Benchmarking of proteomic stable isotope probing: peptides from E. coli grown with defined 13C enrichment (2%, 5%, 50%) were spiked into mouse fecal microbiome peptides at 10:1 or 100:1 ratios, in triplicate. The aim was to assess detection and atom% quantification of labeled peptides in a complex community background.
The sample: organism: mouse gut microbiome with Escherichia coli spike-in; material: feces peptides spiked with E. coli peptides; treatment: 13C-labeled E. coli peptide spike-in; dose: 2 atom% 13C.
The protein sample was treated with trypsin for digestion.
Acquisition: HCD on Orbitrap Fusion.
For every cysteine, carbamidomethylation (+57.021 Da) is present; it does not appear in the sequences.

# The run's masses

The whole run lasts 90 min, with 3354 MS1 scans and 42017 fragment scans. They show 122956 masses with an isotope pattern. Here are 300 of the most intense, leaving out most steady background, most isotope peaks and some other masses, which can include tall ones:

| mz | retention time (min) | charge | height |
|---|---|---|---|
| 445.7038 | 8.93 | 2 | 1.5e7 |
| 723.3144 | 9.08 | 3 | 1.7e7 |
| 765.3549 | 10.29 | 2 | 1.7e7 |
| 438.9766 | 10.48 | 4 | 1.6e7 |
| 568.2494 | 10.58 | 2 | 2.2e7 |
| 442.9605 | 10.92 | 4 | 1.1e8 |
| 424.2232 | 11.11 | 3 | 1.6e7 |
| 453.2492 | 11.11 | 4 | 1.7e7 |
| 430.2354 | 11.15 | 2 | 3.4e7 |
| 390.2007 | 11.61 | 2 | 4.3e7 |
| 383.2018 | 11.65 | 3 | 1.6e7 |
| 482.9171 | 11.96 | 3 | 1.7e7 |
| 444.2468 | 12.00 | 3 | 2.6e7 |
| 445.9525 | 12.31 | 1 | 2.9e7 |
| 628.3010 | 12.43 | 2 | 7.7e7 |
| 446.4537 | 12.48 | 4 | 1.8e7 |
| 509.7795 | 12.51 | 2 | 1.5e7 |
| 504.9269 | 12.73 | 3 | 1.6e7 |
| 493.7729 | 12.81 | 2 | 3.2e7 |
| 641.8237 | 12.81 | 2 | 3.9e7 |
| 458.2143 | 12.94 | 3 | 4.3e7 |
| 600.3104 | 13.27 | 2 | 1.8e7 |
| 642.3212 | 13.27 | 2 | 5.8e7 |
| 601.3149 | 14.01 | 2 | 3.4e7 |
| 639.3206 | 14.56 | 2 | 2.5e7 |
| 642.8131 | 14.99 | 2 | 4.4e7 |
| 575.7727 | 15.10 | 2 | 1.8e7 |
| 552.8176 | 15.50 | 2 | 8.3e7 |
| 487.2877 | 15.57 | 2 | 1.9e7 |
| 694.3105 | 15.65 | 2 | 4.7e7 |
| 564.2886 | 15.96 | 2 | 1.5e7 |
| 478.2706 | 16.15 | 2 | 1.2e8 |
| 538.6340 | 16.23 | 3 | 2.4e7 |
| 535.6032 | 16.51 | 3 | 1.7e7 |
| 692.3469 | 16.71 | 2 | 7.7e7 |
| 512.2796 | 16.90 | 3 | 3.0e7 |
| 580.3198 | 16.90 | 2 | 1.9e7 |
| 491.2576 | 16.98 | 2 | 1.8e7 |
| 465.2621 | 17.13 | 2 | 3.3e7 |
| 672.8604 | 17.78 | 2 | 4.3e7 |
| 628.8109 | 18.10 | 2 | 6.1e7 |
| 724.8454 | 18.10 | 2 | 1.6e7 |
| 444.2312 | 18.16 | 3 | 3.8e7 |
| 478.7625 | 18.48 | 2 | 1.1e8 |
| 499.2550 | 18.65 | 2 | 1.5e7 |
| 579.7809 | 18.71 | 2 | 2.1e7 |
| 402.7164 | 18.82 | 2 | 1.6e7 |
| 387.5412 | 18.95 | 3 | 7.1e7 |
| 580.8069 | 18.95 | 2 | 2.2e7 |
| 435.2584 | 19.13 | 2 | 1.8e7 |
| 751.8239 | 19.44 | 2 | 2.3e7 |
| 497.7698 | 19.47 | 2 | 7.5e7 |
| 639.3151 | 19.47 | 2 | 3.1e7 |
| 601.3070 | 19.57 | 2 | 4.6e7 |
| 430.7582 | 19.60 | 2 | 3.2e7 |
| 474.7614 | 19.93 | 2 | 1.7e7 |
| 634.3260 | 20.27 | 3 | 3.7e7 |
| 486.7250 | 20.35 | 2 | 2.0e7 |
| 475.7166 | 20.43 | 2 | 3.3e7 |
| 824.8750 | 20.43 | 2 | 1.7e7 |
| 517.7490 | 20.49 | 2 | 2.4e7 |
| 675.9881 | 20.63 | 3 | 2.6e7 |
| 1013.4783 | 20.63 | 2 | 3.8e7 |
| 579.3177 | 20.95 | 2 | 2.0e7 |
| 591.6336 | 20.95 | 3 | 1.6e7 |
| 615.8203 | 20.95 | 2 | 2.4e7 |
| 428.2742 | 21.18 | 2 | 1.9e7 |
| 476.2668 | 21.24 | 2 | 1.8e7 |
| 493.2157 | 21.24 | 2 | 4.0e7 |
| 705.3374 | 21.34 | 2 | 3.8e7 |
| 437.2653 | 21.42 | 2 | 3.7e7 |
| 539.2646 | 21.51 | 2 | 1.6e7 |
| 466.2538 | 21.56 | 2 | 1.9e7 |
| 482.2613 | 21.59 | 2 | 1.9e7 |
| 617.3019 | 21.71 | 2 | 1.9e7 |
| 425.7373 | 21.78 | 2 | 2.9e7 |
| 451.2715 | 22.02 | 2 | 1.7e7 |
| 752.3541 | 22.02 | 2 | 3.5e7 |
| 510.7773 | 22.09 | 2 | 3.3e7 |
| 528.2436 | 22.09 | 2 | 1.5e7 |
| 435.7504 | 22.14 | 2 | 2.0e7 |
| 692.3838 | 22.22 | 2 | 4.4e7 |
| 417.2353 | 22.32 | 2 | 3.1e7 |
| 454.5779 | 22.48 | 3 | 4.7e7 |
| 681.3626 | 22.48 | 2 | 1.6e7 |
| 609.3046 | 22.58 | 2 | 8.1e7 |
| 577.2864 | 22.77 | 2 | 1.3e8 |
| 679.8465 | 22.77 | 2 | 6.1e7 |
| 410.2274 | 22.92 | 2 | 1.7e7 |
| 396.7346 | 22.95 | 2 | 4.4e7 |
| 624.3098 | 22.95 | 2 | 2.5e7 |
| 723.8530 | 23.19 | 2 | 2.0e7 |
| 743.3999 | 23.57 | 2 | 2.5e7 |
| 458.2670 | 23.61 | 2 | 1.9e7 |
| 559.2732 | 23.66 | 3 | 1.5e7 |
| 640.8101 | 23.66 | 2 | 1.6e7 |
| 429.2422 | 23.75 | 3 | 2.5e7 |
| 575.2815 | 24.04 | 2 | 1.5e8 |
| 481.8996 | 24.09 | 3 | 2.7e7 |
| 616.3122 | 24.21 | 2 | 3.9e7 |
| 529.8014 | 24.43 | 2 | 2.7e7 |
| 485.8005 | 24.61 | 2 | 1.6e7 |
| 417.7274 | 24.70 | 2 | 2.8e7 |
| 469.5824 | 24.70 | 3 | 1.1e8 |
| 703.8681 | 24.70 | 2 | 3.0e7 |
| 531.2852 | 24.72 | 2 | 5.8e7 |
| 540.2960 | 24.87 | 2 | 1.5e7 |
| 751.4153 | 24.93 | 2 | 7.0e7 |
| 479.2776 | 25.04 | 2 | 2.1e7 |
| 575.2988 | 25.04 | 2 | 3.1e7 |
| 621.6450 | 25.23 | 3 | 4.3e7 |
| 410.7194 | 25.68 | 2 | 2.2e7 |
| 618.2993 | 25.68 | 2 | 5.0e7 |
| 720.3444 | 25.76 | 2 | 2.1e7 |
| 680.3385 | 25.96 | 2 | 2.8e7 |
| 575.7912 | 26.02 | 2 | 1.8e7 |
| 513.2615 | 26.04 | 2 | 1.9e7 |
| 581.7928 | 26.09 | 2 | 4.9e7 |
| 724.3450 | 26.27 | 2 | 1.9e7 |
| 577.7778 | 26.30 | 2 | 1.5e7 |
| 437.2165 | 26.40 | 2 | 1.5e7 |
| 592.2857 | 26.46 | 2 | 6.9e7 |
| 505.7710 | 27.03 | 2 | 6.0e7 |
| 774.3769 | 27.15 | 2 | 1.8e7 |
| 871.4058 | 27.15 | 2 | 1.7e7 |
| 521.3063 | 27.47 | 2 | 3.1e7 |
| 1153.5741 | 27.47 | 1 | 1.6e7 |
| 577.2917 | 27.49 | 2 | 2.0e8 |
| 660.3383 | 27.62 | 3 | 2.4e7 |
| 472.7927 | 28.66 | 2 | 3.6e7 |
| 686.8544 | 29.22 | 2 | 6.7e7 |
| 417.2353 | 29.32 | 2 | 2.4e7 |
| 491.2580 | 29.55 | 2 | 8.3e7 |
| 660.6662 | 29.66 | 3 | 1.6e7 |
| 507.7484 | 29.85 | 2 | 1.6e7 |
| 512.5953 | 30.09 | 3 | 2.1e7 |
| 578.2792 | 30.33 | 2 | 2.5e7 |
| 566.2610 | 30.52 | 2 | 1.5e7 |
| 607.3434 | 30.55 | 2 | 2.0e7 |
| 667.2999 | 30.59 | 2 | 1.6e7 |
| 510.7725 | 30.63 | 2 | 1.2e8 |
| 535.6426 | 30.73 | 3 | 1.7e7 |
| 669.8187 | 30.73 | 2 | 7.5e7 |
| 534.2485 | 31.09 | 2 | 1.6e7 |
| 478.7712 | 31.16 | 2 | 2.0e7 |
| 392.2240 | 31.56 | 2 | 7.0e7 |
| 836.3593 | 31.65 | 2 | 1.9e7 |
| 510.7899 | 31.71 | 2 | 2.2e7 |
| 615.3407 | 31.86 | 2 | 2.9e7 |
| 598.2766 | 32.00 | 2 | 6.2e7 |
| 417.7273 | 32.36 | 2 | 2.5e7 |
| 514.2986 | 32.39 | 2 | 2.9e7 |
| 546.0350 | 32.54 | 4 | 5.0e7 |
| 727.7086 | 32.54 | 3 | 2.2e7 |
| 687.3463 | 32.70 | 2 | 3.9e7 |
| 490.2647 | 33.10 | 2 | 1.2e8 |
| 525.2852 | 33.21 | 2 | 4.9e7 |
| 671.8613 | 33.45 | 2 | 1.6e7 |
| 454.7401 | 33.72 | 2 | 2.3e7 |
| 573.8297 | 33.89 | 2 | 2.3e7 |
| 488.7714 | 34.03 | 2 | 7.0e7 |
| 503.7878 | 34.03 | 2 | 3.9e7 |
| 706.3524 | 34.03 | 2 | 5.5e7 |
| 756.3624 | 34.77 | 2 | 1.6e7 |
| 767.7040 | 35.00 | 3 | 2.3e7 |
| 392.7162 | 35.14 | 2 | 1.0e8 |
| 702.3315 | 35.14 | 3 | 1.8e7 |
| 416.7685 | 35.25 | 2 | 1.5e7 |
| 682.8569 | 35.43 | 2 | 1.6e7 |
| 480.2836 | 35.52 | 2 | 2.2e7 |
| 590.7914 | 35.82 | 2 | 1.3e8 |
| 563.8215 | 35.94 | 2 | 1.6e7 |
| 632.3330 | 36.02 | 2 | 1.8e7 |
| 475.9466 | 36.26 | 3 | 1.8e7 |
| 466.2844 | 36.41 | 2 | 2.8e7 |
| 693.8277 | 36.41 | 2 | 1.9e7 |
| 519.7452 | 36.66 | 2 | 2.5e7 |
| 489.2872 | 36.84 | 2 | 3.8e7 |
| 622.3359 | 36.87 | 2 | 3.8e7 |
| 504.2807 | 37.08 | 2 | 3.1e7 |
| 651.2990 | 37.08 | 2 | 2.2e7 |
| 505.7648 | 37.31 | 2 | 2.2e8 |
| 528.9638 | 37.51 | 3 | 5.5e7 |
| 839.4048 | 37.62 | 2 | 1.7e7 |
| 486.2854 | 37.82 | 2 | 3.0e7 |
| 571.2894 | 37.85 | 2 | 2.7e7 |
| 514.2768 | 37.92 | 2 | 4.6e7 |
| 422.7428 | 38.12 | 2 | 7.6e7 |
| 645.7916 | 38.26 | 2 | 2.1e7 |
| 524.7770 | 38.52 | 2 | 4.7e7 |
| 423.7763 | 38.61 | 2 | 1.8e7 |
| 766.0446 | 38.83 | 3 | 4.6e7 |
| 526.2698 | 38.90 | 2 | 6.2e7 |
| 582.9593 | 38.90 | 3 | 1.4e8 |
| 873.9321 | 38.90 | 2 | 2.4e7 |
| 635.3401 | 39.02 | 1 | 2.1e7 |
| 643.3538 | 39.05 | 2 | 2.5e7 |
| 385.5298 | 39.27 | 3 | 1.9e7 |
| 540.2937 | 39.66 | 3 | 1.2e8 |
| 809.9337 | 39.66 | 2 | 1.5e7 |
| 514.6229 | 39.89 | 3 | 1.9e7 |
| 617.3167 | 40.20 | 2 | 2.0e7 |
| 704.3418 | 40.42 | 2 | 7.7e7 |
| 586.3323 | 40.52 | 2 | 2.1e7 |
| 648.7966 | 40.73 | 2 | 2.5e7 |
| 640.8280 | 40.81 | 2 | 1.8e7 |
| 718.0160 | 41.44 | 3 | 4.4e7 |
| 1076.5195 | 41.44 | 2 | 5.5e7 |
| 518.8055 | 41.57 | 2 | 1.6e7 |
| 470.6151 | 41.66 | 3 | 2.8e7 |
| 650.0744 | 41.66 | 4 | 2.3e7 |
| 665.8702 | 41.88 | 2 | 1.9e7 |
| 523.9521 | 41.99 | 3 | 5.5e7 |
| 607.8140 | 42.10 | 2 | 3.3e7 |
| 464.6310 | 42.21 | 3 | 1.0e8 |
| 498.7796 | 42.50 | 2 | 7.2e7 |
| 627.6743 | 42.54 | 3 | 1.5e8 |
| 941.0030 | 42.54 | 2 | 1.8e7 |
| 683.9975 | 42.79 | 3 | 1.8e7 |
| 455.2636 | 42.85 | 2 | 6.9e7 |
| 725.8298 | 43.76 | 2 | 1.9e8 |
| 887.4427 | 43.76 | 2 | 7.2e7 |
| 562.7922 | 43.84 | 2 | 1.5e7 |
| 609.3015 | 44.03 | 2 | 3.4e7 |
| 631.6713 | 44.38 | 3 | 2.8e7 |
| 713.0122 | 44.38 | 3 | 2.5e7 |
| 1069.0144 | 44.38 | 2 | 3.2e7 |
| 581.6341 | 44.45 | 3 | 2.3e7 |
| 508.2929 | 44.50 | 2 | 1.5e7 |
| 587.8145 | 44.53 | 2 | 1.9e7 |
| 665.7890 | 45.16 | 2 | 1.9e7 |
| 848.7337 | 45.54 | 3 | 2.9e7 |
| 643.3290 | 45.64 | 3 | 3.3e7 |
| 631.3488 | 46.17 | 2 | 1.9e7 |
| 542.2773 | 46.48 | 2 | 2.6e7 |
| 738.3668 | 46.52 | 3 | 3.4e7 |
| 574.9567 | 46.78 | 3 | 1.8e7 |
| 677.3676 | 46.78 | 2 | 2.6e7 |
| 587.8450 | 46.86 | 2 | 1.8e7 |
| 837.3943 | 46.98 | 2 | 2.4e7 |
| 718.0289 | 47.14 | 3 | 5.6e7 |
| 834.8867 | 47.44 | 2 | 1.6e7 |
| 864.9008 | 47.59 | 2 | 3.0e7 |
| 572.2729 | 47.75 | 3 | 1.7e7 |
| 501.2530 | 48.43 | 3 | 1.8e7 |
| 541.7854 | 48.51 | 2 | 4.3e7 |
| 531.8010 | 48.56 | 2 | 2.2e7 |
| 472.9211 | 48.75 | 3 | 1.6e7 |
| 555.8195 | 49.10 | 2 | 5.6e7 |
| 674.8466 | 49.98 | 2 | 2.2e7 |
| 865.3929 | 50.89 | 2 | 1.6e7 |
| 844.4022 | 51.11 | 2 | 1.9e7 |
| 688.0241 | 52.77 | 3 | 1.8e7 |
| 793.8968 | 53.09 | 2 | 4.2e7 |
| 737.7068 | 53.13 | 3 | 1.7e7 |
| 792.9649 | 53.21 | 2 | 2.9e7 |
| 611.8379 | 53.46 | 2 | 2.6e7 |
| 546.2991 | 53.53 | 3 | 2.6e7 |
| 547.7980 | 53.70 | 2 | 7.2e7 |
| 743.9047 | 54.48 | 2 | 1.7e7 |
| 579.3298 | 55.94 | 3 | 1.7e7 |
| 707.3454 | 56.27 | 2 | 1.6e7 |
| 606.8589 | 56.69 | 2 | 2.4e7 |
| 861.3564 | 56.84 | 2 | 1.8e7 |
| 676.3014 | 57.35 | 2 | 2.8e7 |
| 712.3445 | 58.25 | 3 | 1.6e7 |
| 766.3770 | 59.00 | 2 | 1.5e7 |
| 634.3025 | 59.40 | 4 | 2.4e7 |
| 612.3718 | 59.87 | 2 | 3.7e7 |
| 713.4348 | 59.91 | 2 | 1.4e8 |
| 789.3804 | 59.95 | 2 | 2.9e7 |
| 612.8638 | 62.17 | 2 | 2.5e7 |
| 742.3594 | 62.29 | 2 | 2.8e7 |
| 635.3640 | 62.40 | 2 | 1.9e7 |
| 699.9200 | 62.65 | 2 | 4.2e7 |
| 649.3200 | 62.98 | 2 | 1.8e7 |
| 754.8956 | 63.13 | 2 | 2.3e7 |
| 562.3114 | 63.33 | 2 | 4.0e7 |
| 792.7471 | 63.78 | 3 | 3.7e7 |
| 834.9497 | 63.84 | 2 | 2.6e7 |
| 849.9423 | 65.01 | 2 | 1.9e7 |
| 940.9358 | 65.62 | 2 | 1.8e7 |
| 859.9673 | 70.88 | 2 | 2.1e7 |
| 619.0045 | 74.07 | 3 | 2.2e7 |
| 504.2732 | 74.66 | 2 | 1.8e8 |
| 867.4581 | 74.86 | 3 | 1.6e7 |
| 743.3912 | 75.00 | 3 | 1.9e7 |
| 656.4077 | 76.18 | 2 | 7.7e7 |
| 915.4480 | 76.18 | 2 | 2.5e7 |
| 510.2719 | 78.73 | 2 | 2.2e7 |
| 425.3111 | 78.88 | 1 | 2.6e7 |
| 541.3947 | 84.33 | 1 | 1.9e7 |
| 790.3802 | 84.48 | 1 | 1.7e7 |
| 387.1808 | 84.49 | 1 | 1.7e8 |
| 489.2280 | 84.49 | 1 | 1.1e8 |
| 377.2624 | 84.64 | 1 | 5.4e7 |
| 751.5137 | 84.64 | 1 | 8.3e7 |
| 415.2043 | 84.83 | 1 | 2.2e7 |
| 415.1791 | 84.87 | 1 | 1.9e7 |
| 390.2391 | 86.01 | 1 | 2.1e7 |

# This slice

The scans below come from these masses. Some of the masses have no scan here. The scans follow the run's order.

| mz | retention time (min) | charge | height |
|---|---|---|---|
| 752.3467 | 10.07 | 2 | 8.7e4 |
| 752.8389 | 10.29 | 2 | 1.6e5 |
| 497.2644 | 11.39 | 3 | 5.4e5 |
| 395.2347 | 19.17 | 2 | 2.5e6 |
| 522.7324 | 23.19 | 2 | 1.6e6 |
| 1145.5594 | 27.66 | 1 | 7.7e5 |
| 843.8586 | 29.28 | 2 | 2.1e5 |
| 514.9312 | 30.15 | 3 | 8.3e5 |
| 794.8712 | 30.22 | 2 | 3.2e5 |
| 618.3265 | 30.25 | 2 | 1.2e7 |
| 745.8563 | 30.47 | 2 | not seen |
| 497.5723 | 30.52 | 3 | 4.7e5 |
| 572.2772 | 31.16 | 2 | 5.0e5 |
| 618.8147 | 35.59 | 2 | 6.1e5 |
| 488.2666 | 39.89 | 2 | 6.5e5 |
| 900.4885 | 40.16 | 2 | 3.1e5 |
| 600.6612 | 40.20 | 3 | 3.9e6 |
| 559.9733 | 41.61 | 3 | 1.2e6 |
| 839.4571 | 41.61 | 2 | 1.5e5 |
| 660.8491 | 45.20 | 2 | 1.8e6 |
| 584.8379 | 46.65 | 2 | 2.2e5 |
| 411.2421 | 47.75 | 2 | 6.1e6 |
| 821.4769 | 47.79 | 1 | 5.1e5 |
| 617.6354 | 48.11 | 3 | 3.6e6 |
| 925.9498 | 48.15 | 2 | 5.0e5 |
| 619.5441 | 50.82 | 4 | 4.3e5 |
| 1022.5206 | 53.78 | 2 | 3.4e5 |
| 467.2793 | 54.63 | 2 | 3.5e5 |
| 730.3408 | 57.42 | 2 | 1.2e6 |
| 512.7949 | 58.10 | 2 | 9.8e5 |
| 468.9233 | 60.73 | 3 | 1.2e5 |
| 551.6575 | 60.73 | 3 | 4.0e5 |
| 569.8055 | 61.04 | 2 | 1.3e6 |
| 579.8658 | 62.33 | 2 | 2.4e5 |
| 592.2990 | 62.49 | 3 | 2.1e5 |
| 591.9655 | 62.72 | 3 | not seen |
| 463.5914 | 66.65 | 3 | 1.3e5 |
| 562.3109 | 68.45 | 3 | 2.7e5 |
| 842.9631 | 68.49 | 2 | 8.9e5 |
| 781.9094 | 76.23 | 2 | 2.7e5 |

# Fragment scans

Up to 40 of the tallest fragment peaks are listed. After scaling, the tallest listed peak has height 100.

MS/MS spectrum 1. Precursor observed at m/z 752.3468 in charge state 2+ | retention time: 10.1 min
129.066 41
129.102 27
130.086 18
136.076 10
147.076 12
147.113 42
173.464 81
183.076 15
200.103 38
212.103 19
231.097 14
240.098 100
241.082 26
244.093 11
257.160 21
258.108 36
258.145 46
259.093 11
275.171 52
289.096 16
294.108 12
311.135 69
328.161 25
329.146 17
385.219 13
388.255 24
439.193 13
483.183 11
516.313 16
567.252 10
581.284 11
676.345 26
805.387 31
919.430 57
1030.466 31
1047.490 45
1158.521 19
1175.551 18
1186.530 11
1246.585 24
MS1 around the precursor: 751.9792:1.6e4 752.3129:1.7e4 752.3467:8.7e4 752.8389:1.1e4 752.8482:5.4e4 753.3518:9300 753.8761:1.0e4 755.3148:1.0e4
Interpretation: EQAQQNECQIQK, very strong, 99%
Peaks accounted for:
129.10 y1-H2O
130.09 y1-NH3
147.11 y1
200.10 int. QA
240.10 b2-H2O
241.08 b2-NH3
244.09 int. NE
257.16 y2-H2O
258.11 b2
258.15 y2-NH3
275.17 y2
289.10 int. CQ
311.14 b3-H2O
328.16 int. QAQ
329.15 b3
388.26 y3
439.19 b4-H2O
516.31 y4
567.25 b5-H2O
676.35 y5
805.39 y6
919.43 y7
1030.47 y8-NH3
1047.49 y8
1158.52 y9-NH3
1175.55 y9
1246.59 y10

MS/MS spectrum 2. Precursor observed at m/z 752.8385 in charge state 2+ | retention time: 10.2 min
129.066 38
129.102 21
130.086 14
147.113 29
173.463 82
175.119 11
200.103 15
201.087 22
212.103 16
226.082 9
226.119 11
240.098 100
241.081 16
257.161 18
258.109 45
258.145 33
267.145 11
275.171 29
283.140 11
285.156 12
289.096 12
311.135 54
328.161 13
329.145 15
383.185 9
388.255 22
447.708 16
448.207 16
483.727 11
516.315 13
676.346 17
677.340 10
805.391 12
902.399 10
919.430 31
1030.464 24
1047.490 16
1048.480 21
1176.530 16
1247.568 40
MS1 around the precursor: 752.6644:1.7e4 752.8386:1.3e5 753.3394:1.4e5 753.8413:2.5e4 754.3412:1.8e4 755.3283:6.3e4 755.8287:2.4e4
Compared with scan 1, the neutral mass is about 0.98 Da heavier. Shared peaks include scan 1's y1, y2, y3, y4, y5, y6, y7 and y8. Moved by the same mass: scan 1's y9 to 1176.53, y10 to 1247.57.
Interpretation: EQAQ[+0.9840]QNECQIQK, strong, 90%; or EQAQQ[+0.9840]NECQIQK, very weak, 10%
Peaks accounted for, taking the likeliest candidate:
129.10 y1-H2O
130.09 y1-NH3
147.11 y1
200.10 int. QA
201.09 int. AQ[+0.9840]
240.10 b2-H2O
241.08 b2-NH3
257.16 y2-H2O
258.11 b2
258.15 y2-NH3
275.17 y2
289.10 int. CQ
311.14 b3-H2O
329.15 b3
388.26 y3
516.32 y4
676.35 y5
805.39 y6
902.40 y7-NH3
919.43 y7
1030.46 y8-NH3
1047.49 y8
1176.53 y9
1247.57 y10

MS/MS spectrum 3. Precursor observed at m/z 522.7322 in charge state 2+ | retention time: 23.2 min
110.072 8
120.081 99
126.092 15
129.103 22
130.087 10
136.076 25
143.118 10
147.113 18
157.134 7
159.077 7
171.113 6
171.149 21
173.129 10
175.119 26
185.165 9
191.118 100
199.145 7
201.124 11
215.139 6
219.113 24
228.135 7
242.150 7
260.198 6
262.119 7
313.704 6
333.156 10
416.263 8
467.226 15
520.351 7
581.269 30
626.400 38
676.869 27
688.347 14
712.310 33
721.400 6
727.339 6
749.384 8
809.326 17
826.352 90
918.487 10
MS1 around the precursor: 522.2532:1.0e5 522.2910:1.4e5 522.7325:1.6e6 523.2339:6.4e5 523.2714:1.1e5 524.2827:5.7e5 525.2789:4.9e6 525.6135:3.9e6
Interpretation: AFNMNYER, very strong, 99%
Peaks accounted for:
120.08 imm. F
136.08 imm. Y
175.12 y1
191.12 a2
219.11 b2
262.12 int. FN
333.16 b3
467.23 y3
581.27 y4
712.31 y5
809.33 y6-NH3
826.35 y6

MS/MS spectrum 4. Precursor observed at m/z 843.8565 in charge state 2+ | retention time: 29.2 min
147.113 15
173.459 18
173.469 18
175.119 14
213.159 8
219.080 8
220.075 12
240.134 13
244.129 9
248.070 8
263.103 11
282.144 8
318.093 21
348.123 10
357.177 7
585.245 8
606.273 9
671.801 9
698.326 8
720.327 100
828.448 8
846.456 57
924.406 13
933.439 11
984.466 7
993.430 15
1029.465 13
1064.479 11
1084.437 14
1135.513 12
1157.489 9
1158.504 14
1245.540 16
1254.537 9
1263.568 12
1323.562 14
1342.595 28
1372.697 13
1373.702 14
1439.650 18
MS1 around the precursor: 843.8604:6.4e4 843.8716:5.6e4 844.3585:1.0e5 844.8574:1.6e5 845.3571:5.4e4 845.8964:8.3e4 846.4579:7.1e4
Interpretation: CSPPSETTELSCYR, very strong, 99%
Peaks accounted for:
175.12 y1
220.08 a2
248.07 b2
282.14 int. SPP
585.25 y4
671.80 y11^2
698.33 y5
720.33 y12^2
1029.47 y8
1158.50 y9
1245.54 y10
1342.60 y11
1439.65 y12

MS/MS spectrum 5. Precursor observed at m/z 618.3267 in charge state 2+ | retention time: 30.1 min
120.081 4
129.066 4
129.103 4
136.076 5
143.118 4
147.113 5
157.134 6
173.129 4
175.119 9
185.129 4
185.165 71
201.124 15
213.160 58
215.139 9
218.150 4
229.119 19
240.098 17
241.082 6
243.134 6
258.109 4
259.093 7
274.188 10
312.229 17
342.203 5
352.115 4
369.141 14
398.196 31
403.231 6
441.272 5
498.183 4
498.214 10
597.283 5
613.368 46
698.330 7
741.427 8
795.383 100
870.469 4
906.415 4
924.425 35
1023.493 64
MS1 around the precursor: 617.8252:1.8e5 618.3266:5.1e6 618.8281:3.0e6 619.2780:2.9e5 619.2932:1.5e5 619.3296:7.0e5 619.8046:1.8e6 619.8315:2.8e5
Interpretation: VIVEPTVYCR, very strong, 99%
Peaks accounted for:
136.08 imm. Y
173.13 int. TV-CO
175.12 y1
185.17 a2
201.12 int. TV
213.16 b2
229.12 int. VE
312.23 b3
342.20 int. IVE
398.20 y6^2
441.27 b4
498.21 y3
597.28 y4
698.33 y5
795.38 y6
906.42 y7-H2O
924.43 y7
1023.49 y8

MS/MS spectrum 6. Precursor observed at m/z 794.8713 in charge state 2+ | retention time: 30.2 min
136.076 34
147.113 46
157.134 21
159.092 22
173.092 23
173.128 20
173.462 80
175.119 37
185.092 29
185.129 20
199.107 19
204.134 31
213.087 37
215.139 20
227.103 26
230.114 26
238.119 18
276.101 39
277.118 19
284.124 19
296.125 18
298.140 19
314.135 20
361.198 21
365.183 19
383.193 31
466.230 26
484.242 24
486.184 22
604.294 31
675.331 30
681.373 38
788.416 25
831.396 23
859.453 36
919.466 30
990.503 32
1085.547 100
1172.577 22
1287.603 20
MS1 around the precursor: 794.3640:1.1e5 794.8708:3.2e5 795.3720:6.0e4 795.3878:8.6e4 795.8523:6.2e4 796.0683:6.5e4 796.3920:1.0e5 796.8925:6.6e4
Interpretation: ETADSPEALAGDDAVK, very strong, 99%
Peaks accounted for:
147.11 y1
213.09 b2-H2O
284.12 b3-H2O
296.13 int. SPE-H2O
298.14 int. PEA
314.14 int. SPE
486.18 b5-H2O
604.29 y6
675.33 y7
788.42 y8
859.45 y9
1085.55 y11
1172.58 y12
1287.60 y13

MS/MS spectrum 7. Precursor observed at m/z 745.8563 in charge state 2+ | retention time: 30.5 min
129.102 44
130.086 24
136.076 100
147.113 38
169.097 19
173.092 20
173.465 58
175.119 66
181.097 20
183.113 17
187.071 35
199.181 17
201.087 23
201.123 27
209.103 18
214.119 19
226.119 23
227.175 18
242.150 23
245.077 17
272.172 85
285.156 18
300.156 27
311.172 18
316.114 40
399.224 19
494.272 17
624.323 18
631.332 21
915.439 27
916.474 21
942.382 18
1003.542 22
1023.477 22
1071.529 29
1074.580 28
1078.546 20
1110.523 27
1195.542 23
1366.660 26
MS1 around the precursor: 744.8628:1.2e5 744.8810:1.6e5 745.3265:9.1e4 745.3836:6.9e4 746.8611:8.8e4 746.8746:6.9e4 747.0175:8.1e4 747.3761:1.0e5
Interpretation: EDPAGNYIHYGVR, strong, 90%
Peaks accounted for:
136.08 imm. Y
175.12 y1
226.12 int. PAG
245.08 b2
494.27 y4
631.33 y5
1078.55 y9

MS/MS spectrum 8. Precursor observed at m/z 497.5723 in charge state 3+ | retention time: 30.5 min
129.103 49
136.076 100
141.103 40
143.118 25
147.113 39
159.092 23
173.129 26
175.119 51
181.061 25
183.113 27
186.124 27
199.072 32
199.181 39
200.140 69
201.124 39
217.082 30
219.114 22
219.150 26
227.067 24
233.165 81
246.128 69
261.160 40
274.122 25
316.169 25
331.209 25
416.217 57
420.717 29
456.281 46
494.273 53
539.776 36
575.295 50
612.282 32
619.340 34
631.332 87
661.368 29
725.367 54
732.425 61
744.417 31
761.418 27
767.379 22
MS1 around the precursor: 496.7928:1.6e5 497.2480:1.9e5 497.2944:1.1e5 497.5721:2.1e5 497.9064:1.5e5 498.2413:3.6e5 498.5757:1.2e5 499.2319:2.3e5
The same neutral mass as scan 7, at another charge and at about the same time. Shared peaks include scan 7's y1, y4 and y5.
Interpretation: EDPAGNYIHYGVR, very strong, 99%
Peaks accounted for:
136.08 imm. Y
175.12 y1
217.08 a2
227.07 b2-H2O
316.17 y5^2
331.21 y3
416.22 y11^3
494.27 y4
539.78 y9^2
575.30 y10^2
631.33 y5
744.42 y6

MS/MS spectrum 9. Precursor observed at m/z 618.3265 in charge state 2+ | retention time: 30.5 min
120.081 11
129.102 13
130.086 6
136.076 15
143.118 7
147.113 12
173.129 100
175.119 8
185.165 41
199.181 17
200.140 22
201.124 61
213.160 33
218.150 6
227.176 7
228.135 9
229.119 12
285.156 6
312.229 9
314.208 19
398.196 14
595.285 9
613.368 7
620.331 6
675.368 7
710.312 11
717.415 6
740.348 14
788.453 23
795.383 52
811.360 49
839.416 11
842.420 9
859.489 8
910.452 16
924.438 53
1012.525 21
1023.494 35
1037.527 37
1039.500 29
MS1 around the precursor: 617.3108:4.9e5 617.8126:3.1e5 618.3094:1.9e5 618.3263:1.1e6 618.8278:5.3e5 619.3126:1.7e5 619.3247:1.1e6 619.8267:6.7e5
The same precursor as scan 5 and at about the same time. Recurring here: that scan's b2, b3, y1, y6, y6^2 and y8.
Interpretation: VIVEPTVYCR, strong, 90%
Peaks accounted for:
136.08 imm. Y
175.12 y1
185.17 a2
213.16 b2
312.23 b3
398.20 y6^2
795.38 y6
1023.49 y8

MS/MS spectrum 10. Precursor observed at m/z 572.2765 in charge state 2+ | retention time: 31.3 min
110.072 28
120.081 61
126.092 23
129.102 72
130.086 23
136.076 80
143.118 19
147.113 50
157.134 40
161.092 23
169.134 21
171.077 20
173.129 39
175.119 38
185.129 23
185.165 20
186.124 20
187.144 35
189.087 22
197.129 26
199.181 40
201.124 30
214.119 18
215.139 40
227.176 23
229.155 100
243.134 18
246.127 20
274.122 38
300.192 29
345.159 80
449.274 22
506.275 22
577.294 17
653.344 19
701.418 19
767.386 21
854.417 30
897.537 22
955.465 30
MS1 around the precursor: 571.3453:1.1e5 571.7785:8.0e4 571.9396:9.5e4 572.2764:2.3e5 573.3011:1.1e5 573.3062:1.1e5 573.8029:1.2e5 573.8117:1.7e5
Interpretation: TSTSNFMSIR, very strong, 99%
Peaks accounted for:
120.08 imm. F
161.09 a2
171.08 b2-H2O
175.12 y1
189.09 b2
506.28 y4
653.34 y5
767.39 y6
854.42 y7
955.47 y8

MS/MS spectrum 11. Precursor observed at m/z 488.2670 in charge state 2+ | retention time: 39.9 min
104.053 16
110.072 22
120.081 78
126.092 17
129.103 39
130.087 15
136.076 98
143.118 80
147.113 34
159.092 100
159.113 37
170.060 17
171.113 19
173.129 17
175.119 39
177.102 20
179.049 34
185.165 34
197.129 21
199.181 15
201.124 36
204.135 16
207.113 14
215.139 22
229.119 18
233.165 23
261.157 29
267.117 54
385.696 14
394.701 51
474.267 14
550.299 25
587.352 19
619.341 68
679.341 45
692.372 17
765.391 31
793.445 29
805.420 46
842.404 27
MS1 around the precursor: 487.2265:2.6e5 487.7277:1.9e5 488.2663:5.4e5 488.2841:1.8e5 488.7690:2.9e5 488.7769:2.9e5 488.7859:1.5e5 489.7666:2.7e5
Interpretation: GLWGTSIGGK, very strong, 99%
Peaks accounted for:
129.10 y1-H2O
130.09 y1-NH3
143.12 a2
147.11 y1
159.09 imm. W
171.11 b2
204.14 y2
261.16 y3
394.70 y8-NH3^2
619.34 y7
805.42 y8

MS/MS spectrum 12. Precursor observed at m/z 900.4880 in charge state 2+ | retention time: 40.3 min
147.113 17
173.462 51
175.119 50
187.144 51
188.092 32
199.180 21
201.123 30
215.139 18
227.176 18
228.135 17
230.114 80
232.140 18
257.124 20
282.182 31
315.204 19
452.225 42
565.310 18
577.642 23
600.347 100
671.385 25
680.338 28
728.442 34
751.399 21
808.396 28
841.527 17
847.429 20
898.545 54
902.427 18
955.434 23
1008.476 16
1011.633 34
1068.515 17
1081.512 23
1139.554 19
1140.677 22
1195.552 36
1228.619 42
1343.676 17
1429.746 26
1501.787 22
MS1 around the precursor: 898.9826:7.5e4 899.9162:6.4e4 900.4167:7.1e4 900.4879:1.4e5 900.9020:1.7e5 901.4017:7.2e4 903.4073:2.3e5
Interpretation: VTVACEELGIKPGTIGR, very strong, 99%
Peaks accounted for:
175.12 y1
201.12 b2
232.14 y2
282.18 b3-H2O
600.35 y6
728.44 y7
841.53 y8
898.55 y9
902.43 b8
1011.63 y10
1140.68 y11
1429.75 y13

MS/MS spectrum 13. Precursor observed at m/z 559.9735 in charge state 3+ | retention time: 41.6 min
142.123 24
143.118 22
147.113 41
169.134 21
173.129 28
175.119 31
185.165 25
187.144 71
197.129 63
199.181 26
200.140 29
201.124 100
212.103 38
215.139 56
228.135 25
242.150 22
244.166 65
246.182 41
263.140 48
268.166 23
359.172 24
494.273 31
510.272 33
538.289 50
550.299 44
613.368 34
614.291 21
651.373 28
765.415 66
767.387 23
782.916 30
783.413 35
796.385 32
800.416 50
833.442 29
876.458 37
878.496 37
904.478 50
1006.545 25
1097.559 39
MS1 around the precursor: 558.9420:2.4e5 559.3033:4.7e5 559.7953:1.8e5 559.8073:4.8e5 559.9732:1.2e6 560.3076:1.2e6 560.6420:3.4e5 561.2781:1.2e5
Interpretation: ITDKDVQINIYEVK, very strong, 99%
Peaks accounted for:
147.11 y1
187.14 a2
197.13 b2-H2O
215.14 b2
246.18 y2
538.29 y4
651.37 y5
765.42 y6
782.92 y13^2
783.41 y13^2 iso1
800.42 b7
878.50 y7

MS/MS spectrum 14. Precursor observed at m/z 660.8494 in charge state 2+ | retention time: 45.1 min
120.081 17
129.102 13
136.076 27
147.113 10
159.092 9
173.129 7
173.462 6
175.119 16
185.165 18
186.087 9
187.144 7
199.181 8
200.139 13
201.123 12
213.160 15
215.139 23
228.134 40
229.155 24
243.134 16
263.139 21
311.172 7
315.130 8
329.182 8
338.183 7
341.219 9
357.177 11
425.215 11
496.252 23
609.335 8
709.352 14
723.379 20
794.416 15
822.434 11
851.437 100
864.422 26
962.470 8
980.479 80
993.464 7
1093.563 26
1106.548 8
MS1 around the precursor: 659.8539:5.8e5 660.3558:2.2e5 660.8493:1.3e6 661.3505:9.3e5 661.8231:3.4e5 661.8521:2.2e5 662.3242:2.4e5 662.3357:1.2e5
Interpretation: LVIEPLDSNYR selected as M+2, moderate, 75%; or another sequence or form, very weak, 25%
Peaks accounted for:
136.08 imm. Y
175.12 y1
185.17 a2
213.16 b2
338.18 y2
864.42 y7
993.46 y8
1106.55 y9

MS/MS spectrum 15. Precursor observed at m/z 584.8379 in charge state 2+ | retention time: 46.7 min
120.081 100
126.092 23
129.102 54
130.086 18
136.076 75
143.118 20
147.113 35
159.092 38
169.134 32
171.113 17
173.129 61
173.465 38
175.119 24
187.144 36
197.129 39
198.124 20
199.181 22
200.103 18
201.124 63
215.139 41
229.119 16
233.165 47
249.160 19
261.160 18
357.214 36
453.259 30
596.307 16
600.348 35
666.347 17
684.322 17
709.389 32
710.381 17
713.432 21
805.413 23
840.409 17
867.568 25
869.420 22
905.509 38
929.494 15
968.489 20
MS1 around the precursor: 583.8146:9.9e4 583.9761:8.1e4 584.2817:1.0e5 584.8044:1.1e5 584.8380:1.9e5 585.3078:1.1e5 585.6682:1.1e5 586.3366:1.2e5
Interpretation: NLDLPREALK, weak, 60%; or another sequence or form, weak, 40%
Peaks accounted for:
129.10 y1-H2O
130.09 y1-NH3
147.11 y1
357.21 y6^2
709.39 b6
713.43 y6

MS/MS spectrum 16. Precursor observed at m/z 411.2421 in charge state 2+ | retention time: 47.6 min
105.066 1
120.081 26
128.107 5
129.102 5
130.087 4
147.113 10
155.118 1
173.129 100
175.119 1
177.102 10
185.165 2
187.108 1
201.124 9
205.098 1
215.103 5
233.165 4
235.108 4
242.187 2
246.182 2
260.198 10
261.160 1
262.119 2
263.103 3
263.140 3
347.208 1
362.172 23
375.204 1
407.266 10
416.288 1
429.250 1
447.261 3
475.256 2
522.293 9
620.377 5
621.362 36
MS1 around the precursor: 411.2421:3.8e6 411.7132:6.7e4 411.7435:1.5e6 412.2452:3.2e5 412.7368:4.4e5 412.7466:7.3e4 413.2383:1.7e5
Interpretation: SIVDFIK, strong, 95%
Peaks accounted for:
120.08 imm. F
129.10 y1-H2O
130.09 y1-NH3
147.11 y1
173.13 a2
187.11 int. VD-CO
201.12 b2
215.10 int. VD
233.17 int. FI-CO
235.11 int. DF-CO
242.19 y2-H2O
260.20 y2
261.16 int. FI
263.10 int. DF
362.17 int. VDF
407.27 y3
475.26 int. IVDF
522.29 y4
621.36 y5

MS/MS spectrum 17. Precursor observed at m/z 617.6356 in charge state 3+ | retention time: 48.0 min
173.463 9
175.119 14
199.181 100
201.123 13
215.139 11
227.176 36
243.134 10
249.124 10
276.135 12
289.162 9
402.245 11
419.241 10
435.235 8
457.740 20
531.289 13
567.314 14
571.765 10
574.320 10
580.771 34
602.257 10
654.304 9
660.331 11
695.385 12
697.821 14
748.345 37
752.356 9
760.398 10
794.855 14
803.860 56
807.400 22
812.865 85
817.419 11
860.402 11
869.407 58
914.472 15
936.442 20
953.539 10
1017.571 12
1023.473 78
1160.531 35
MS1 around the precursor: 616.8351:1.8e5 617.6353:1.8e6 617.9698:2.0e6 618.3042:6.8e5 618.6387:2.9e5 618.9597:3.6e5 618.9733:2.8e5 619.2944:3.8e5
Interpretation: ILETSFHSEFEEINR, very strong, 99%
Peaks accounted for:
175.12 y1
199.18 a2
215.14 int. LE-CO
227.18 b2
243.13 int. LE
289.16 y2
402.25 y3
531.29 y4
571.77 y9-H2O^2
580.77 y9^2
654.30 y10^2
660.33 y5
697.82 y11^2
748.35 y12^2
803.86 y13-H2O^2
807.40 y6
812.87 y13^2
860.40 y14-H2O^2
869.41 y14^2
936.44 y7
1023.47 y8
1160.53 y9

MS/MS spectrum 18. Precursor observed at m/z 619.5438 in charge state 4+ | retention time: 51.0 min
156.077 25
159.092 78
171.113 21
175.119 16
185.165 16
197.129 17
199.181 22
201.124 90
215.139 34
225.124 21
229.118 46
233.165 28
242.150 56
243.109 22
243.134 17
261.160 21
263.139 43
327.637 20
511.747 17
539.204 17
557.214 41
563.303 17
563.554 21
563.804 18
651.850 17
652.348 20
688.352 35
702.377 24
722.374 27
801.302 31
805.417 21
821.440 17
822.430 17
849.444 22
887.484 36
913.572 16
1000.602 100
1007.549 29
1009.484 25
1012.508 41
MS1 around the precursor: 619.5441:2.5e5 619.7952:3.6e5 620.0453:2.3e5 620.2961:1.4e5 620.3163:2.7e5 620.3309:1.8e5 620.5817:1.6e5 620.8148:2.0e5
Interpretation: CHTSAPM[+15.9949]WLSGSHPILGDGIVSH, strong, 90%
Peaks accounted for:
156.08 y1
159.09 imm. W
243.11 y2
327.64 b6^2
539.20 b5-H2O
557.21 b5
563.80 y11-H2O^2
688.35 y14^2
801.30 b7
1007.55 y10

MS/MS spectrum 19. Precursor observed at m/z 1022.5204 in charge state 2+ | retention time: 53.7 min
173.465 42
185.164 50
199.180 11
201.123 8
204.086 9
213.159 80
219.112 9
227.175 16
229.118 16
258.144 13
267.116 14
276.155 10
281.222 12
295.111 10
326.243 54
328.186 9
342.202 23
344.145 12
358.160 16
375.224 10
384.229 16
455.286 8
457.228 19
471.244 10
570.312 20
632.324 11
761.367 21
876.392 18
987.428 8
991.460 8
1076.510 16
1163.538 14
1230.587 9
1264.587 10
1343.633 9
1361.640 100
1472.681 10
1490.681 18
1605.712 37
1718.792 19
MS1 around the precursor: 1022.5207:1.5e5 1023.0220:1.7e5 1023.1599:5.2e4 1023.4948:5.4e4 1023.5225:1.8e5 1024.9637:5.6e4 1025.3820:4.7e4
Interpretation: VLILDEPTSSLDEQEVQ[+0.9840]K, very strong, 99%
Peaks accounted for:
185.16 a2
199.18 int. LI-CO
201.12 int. SL
213.16 b2
227.18 int. LI
229.12 int. LD
258.14 y2-H2O
276.16 y2
326.24 b3
342.20 int. ILD
358.16 int. LDE
375.22 y3
455.29 int. LILD
471.24 int. ILDE
632.32 y5
761.37 y6
876.39 y7
1076.51 y9
1163.54 y10
1264.59 y11
1343.63 y12-H2O
1361.64 y12
1472.68 y13-H2O
1490.68 y13
1605.71 y14
1718.79 y15

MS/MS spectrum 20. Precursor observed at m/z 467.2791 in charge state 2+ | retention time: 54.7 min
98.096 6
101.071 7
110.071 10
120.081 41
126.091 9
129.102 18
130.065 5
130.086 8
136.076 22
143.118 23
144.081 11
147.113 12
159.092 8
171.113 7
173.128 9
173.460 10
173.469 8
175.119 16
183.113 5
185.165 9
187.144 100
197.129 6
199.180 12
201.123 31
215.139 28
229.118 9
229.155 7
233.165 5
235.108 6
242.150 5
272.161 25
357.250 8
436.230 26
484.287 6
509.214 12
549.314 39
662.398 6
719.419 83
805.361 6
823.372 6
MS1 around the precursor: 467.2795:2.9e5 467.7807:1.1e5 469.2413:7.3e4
Interpretation: TLGIIGFGR, weak, 50%; or TLGLIGFGR, weak, 50%
Peaks accounted for, taking the likeliest candidate:
120.08 imm. F
143.12 int. LG-CO
171.11 int. LG
175.12 y1
187.14 a2
197.13 b2-H2O
215.14 b2
272.16 b3
436.23 y4
549.31 y5
662.40 y6
719.42 y7

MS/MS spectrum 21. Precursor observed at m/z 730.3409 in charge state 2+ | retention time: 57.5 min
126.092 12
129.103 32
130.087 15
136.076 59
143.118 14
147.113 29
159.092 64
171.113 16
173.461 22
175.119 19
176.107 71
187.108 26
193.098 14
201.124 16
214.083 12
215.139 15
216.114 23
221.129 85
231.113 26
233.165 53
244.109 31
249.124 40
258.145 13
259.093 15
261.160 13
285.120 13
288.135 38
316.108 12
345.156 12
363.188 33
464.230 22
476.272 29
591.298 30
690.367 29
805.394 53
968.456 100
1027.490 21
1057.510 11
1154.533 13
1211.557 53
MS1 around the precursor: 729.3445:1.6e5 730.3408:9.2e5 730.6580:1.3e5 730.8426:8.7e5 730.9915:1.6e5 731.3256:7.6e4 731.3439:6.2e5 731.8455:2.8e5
Interpretation: FTGWYDVDLSEK, very strong, 99%
Peaks accounted for:
129.10 y1-H2O
130.09 y1-NH3
136.08 imm. Y
147.11 y1
159.09 imm. W
201.12 int. LS
216.11 int. GW-CO
221.13 a2
231.11 b2-H2O
244.11 int. GW
249.12 b2
258.15 y2-H2O
288.14 b3-H2O
345.16 int. TGW
363.19 y3
476.27 y4
591.30 y5
690.37 y6
805.39 y7
968.46 y8
1154.53 y9
1211.56 y10

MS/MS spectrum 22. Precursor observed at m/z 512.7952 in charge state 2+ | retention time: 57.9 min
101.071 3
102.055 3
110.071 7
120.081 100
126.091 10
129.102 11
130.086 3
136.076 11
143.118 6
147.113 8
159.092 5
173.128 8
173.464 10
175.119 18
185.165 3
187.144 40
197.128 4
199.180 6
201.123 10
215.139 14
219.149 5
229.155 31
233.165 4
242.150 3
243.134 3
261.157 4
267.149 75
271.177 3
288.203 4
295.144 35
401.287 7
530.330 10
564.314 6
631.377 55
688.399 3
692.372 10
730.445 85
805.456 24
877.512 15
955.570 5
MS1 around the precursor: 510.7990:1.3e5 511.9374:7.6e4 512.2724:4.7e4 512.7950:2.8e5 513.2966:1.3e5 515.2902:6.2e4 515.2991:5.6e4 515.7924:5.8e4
Interpretation: FFVTEIIR, very strong, 99%
Peaks accounted for:
102.06 imm. E
120.08 imm. F
173.13 int. VT-CO
175.12 y1
201.12 int. VT
215.14 int. EI-CO
243.13 int. EI
267.15 a2
271.18 y2-NH3
288.20 y2
295.14 b2
401.29 y3
530.33 y4
631.38 y5
730.45 y6
877.51 y7

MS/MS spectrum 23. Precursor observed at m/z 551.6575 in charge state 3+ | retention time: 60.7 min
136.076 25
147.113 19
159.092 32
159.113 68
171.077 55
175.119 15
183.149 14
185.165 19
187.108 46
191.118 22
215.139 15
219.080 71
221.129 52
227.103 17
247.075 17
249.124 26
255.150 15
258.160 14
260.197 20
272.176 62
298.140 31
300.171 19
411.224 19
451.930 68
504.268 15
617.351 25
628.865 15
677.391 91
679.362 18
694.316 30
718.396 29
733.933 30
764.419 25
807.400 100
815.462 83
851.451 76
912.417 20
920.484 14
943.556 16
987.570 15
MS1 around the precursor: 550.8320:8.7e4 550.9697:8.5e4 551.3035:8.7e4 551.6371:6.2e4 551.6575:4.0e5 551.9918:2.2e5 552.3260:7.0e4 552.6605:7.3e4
Interpretation: SVLPEALKPLETLSR, very strong, 99%
Peaks accounted for:
159.11 a2
175.12 y1
187.11 b2
298.14 int. PEA
411.22 int. LPEA
451.93 y12^3
628.87 y11^2
677.39 y12^2
733.93 y13^2
815.46 y7
943.56 y8

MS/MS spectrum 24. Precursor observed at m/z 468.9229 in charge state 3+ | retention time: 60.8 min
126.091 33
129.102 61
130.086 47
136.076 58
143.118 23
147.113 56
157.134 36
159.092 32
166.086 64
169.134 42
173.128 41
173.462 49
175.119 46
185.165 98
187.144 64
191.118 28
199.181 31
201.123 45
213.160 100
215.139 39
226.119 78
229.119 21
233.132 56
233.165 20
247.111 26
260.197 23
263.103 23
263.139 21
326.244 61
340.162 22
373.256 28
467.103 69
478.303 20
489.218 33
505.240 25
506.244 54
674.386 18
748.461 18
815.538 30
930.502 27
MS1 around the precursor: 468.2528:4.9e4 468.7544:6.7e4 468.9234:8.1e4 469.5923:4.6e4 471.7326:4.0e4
Interpretation: M[+15.9949]LTLDLSHAFLK, strong, 90%
Peaks accounted for:
129.10 y1-H2O
130.09 y1-NH3
147.11 y1
233.13 a2
260.20 y2
478.30 y4
930.50 y8

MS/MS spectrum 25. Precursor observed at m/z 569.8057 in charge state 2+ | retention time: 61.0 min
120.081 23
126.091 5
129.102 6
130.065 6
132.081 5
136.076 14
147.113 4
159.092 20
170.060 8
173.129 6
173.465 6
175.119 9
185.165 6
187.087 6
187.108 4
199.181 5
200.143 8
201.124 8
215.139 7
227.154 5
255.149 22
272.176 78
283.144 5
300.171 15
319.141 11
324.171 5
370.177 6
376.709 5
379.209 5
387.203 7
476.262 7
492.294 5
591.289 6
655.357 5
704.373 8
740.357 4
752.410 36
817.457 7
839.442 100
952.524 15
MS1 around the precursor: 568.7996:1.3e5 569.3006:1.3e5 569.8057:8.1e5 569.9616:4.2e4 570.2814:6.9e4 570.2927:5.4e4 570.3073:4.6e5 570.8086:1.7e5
Interpretation: WISPYLGFR, very strong, 99%
Peaks accounted for:
120.08 imm. F
136.08 imm. Y
159.09 imm. W
173.13 int. IS-CO
175.12 y1
201.12 int. IS
272.18 a2
300.17 b2
376.71 y6^2
379.21 y3
387.20 b3
492.29 y4
655.36 y5
752.41 y6
839.44 y7
952.52 y8

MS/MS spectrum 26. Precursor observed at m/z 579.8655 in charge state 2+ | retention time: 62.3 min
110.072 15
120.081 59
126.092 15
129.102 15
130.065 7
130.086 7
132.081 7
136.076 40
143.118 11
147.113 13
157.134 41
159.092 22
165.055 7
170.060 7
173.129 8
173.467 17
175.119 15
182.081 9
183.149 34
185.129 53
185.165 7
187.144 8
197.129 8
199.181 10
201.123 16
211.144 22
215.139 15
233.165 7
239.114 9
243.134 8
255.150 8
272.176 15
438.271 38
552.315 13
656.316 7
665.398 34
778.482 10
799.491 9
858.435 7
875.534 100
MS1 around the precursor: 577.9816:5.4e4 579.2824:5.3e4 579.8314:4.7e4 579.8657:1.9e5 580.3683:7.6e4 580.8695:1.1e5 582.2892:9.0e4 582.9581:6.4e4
Interpretation: ALVPIIYTIR, very strong, 99%
Peaks accounted for:
136.08 imm. Y
157.13 a2
175.12 y1
183.15 int. PI-CO
185.13 b2
187.14 int. TI-CO
197.13 int. VP
211.14 int. PI
215.14 int. TI
438.27 y7^2
552.32 y4
665.40 y5
778.48 y6
875.53 y7

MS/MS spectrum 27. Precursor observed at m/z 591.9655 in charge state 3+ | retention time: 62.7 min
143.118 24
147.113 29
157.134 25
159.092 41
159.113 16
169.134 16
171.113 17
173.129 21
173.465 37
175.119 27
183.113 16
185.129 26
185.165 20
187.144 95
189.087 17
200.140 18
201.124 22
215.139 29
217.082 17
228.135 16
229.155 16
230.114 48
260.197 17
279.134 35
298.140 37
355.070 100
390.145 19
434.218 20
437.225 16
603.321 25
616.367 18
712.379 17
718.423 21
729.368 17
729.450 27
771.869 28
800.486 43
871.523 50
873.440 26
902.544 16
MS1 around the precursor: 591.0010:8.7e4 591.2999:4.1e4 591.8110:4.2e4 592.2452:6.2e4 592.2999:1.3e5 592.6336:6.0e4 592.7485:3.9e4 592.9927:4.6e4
Interpretation: TIQEYADQIWHLEK, very weak, 30%; or another sequence or form, moderate, 70%
Peaks accounted for:
147.11 y1
159.09 imm. W
187.14 a2
215.14 b2
712.38 y5
771.87 y12-NH3^2

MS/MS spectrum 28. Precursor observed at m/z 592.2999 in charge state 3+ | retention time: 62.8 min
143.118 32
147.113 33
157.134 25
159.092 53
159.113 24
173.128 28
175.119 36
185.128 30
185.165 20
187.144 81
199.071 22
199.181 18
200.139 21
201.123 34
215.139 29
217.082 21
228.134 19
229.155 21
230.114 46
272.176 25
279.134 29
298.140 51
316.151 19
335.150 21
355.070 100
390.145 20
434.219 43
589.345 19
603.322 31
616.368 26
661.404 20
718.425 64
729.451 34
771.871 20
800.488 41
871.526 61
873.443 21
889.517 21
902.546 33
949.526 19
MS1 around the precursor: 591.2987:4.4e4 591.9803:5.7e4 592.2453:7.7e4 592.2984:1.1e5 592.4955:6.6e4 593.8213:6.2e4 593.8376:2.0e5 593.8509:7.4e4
Interpretation: no confident match

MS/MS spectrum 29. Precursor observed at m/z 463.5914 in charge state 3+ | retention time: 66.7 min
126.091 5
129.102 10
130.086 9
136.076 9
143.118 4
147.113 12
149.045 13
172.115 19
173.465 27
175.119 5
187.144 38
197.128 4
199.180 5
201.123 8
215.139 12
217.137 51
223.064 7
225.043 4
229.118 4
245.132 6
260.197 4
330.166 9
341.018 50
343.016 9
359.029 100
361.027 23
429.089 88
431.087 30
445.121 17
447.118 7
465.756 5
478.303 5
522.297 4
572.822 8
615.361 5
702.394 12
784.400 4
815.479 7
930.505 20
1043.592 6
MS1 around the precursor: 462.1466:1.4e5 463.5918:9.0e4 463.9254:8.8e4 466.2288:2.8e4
Against scan 24, this peptide measures about 15.99 Da lighter. Recurring here: scan 24's y1, y2, y4 and y8.
Interpretation: MLTLDLSHAFLK, very strong, 99%
Peaks accounted for:
129.10 y1-H2O
130.09 y1-NH3
147.11 y1
217.14 a2
245.13 b2
260.20 y2
330.17 int. TLD
465.76 y8^2
478.30 y4
522.30 y9^2
572.82 y10^2
615.36 y5
702.39 y6
815.48 y7
930.51 y8
1043.59 y9

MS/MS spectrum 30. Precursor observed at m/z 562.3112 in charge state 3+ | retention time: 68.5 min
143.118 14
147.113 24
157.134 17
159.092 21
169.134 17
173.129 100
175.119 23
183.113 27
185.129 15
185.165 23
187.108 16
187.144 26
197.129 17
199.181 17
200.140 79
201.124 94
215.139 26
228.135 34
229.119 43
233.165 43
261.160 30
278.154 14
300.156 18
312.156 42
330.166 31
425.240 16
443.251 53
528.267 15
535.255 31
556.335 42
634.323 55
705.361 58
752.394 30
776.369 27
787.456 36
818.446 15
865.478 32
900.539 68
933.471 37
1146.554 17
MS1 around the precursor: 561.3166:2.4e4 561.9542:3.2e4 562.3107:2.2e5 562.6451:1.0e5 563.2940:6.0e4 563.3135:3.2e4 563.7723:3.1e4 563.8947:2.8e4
Interpretation: ITEVIPVDLAVEQMK, very strong, 99%
Peaks accounted for:
147.11 y1
187.14 a2
197.13 b2-H2O
215.14 b2
278.15 y2
300.16 int. DLA
312.16 int. PVD
330.17 int. TEV
425.24 b4-H2O
443.25 b4
535.26 y4
556.34 b5
634.32 y5
705.36 y6
818.45 y7
933.47 y8

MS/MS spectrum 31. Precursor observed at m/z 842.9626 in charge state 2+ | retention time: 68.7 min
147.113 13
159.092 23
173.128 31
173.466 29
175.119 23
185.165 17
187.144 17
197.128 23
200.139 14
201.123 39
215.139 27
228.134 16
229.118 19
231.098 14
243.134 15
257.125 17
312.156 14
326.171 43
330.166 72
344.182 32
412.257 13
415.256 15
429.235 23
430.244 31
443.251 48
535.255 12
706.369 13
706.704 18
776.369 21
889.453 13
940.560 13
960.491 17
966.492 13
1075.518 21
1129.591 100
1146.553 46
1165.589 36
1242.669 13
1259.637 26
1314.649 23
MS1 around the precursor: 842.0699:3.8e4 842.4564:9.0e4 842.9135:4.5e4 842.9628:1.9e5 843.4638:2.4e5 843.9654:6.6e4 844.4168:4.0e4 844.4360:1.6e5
The same neutral mass as scan 30, in a different charge state and at about the same time. Recurring here: scan 30's b2, b4, y1 and y4.
Interpretation: ITEVIPVDLAVEQMK, strong, 90%
Peaks accounted for:
147.11 y1
187.14 a2
197.13 b2-H2O
215.14 b2
312.16 int. PVD
326.17 b3-H2O
330.17 int. TEV
344.18 b3
415.26 a4
443.25 b4
535.26 y4
1129.59 y10
1242.67 y11

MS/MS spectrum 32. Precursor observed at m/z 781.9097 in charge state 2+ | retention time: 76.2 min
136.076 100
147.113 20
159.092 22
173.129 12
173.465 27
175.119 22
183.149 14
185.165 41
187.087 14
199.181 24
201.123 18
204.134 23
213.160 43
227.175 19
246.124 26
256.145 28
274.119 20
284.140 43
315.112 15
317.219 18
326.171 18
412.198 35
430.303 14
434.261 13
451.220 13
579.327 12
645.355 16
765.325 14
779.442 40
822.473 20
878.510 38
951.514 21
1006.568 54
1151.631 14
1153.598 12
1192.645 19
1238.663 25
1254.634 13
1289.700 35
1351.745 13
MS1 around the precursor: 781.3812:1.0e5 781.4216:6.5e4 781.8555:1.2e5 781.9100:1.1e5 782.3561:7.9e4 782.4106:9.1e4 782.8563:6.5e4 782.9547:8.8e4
Interpretation: SWPWQVSLQYLR, very strong, 99%
Peaks accounted for:
136.08 imm. Y
159.09 imm. W
173.13 int. SL-CO
175.12 y1
201.12 int. SL
246.12 a2
256.15 int. WP-CO
274.12 b2
284.14 int. WP
412.20 int. PWQ
579.33 y4
645.36 y10^2
779.44 y6
878.51 y7
1006.57 y8
1192.65 y9
1289.70 y10

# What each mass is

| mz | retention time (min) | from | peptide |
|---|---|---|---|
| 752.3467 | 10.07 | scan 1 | EQAQQNECQIQK |
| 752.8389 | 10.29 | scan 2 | EQAQ[+0.9840]QNECQIQK (site uncertain) |
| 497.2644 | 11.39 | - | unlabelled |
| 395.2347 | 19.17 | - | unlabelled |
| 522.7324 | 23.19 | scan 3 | AFNMNYER |
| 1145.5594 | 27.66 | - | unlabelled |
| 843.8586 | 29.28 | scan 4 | CSPPSETTELSCYR |
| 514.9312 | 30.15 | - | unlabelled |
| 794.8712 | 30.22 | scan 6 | ETADSPEALAGDDAVK |
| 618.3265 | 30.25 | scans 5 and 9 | VIVEPTVYCR |
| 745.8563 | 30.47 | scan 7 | EDPAGNYIHYGVR |
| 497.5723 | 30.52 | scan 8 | EDPAGNYIHYGVR |
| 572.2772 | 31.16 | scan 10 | TSTSNFMSIR |
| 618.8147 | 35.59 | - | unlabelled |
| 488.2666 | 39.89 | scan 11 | GLWGTSIGGK |
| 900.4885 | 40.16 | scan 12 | VTVACEELGIKPGTIGR |
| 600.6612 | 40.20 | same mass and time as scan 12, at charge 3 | VTVACEELGIKPGTIGR |
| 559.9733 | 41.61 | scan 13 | ITDKDVQINIYEVK |
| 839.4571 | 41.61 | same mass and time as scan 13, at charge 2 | ITDKDVQINIYEVK |
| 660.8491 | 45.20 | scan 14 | LVIEPLDSNYR selected as M+2 (uncertain) |
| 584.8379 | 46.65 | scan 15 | NLDLPREALK (uncertain) |
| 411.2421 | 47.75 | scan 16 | SIVDFIK |
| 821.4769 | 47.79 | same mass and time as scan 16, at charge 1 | SIVDFIK |
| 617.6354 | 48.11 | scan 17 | ILETSFHSEFEEINR |
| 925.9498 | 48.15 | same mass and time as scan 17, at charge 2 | ILETSFHSEFEEINR |
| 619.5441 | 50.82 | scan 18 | CHTSAPM[+15.9949]WLSGSHPILGDGIVSH |
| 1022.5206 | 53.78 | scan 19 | VLILDEPTSSLDEQEVQ[+0.9840]K |
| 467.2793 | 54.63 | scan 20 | TLGIIGFGR (I or L uncertain) |
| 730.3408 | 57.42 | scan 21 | FTGWYDVDLSEK |
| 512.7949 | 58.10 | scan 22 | FFVTEIIR |
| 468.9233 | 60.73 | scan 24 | M[+15.9949]LTLDLSHAFLK |
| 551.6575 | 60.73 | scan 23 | SVLPEALKPLETLSR |
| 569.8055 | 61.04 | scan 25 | WISPYLGFR |
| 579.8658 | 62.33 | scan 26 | ALVPIIYTIR |
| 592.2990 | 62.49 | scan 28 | unlabelled |
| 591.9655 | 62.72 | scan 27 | TIQEYADQIWHLEK (only a guess) |
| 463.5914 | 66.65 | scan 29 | MLTLDLSHAFLK |
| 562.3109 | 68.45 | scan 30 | ITEVIPVDLAVEQMK |
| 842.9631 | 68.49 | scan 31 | ITEVIPVDLAVEQMK |
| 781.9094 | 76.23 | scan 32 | SWPWQVSLQYLR |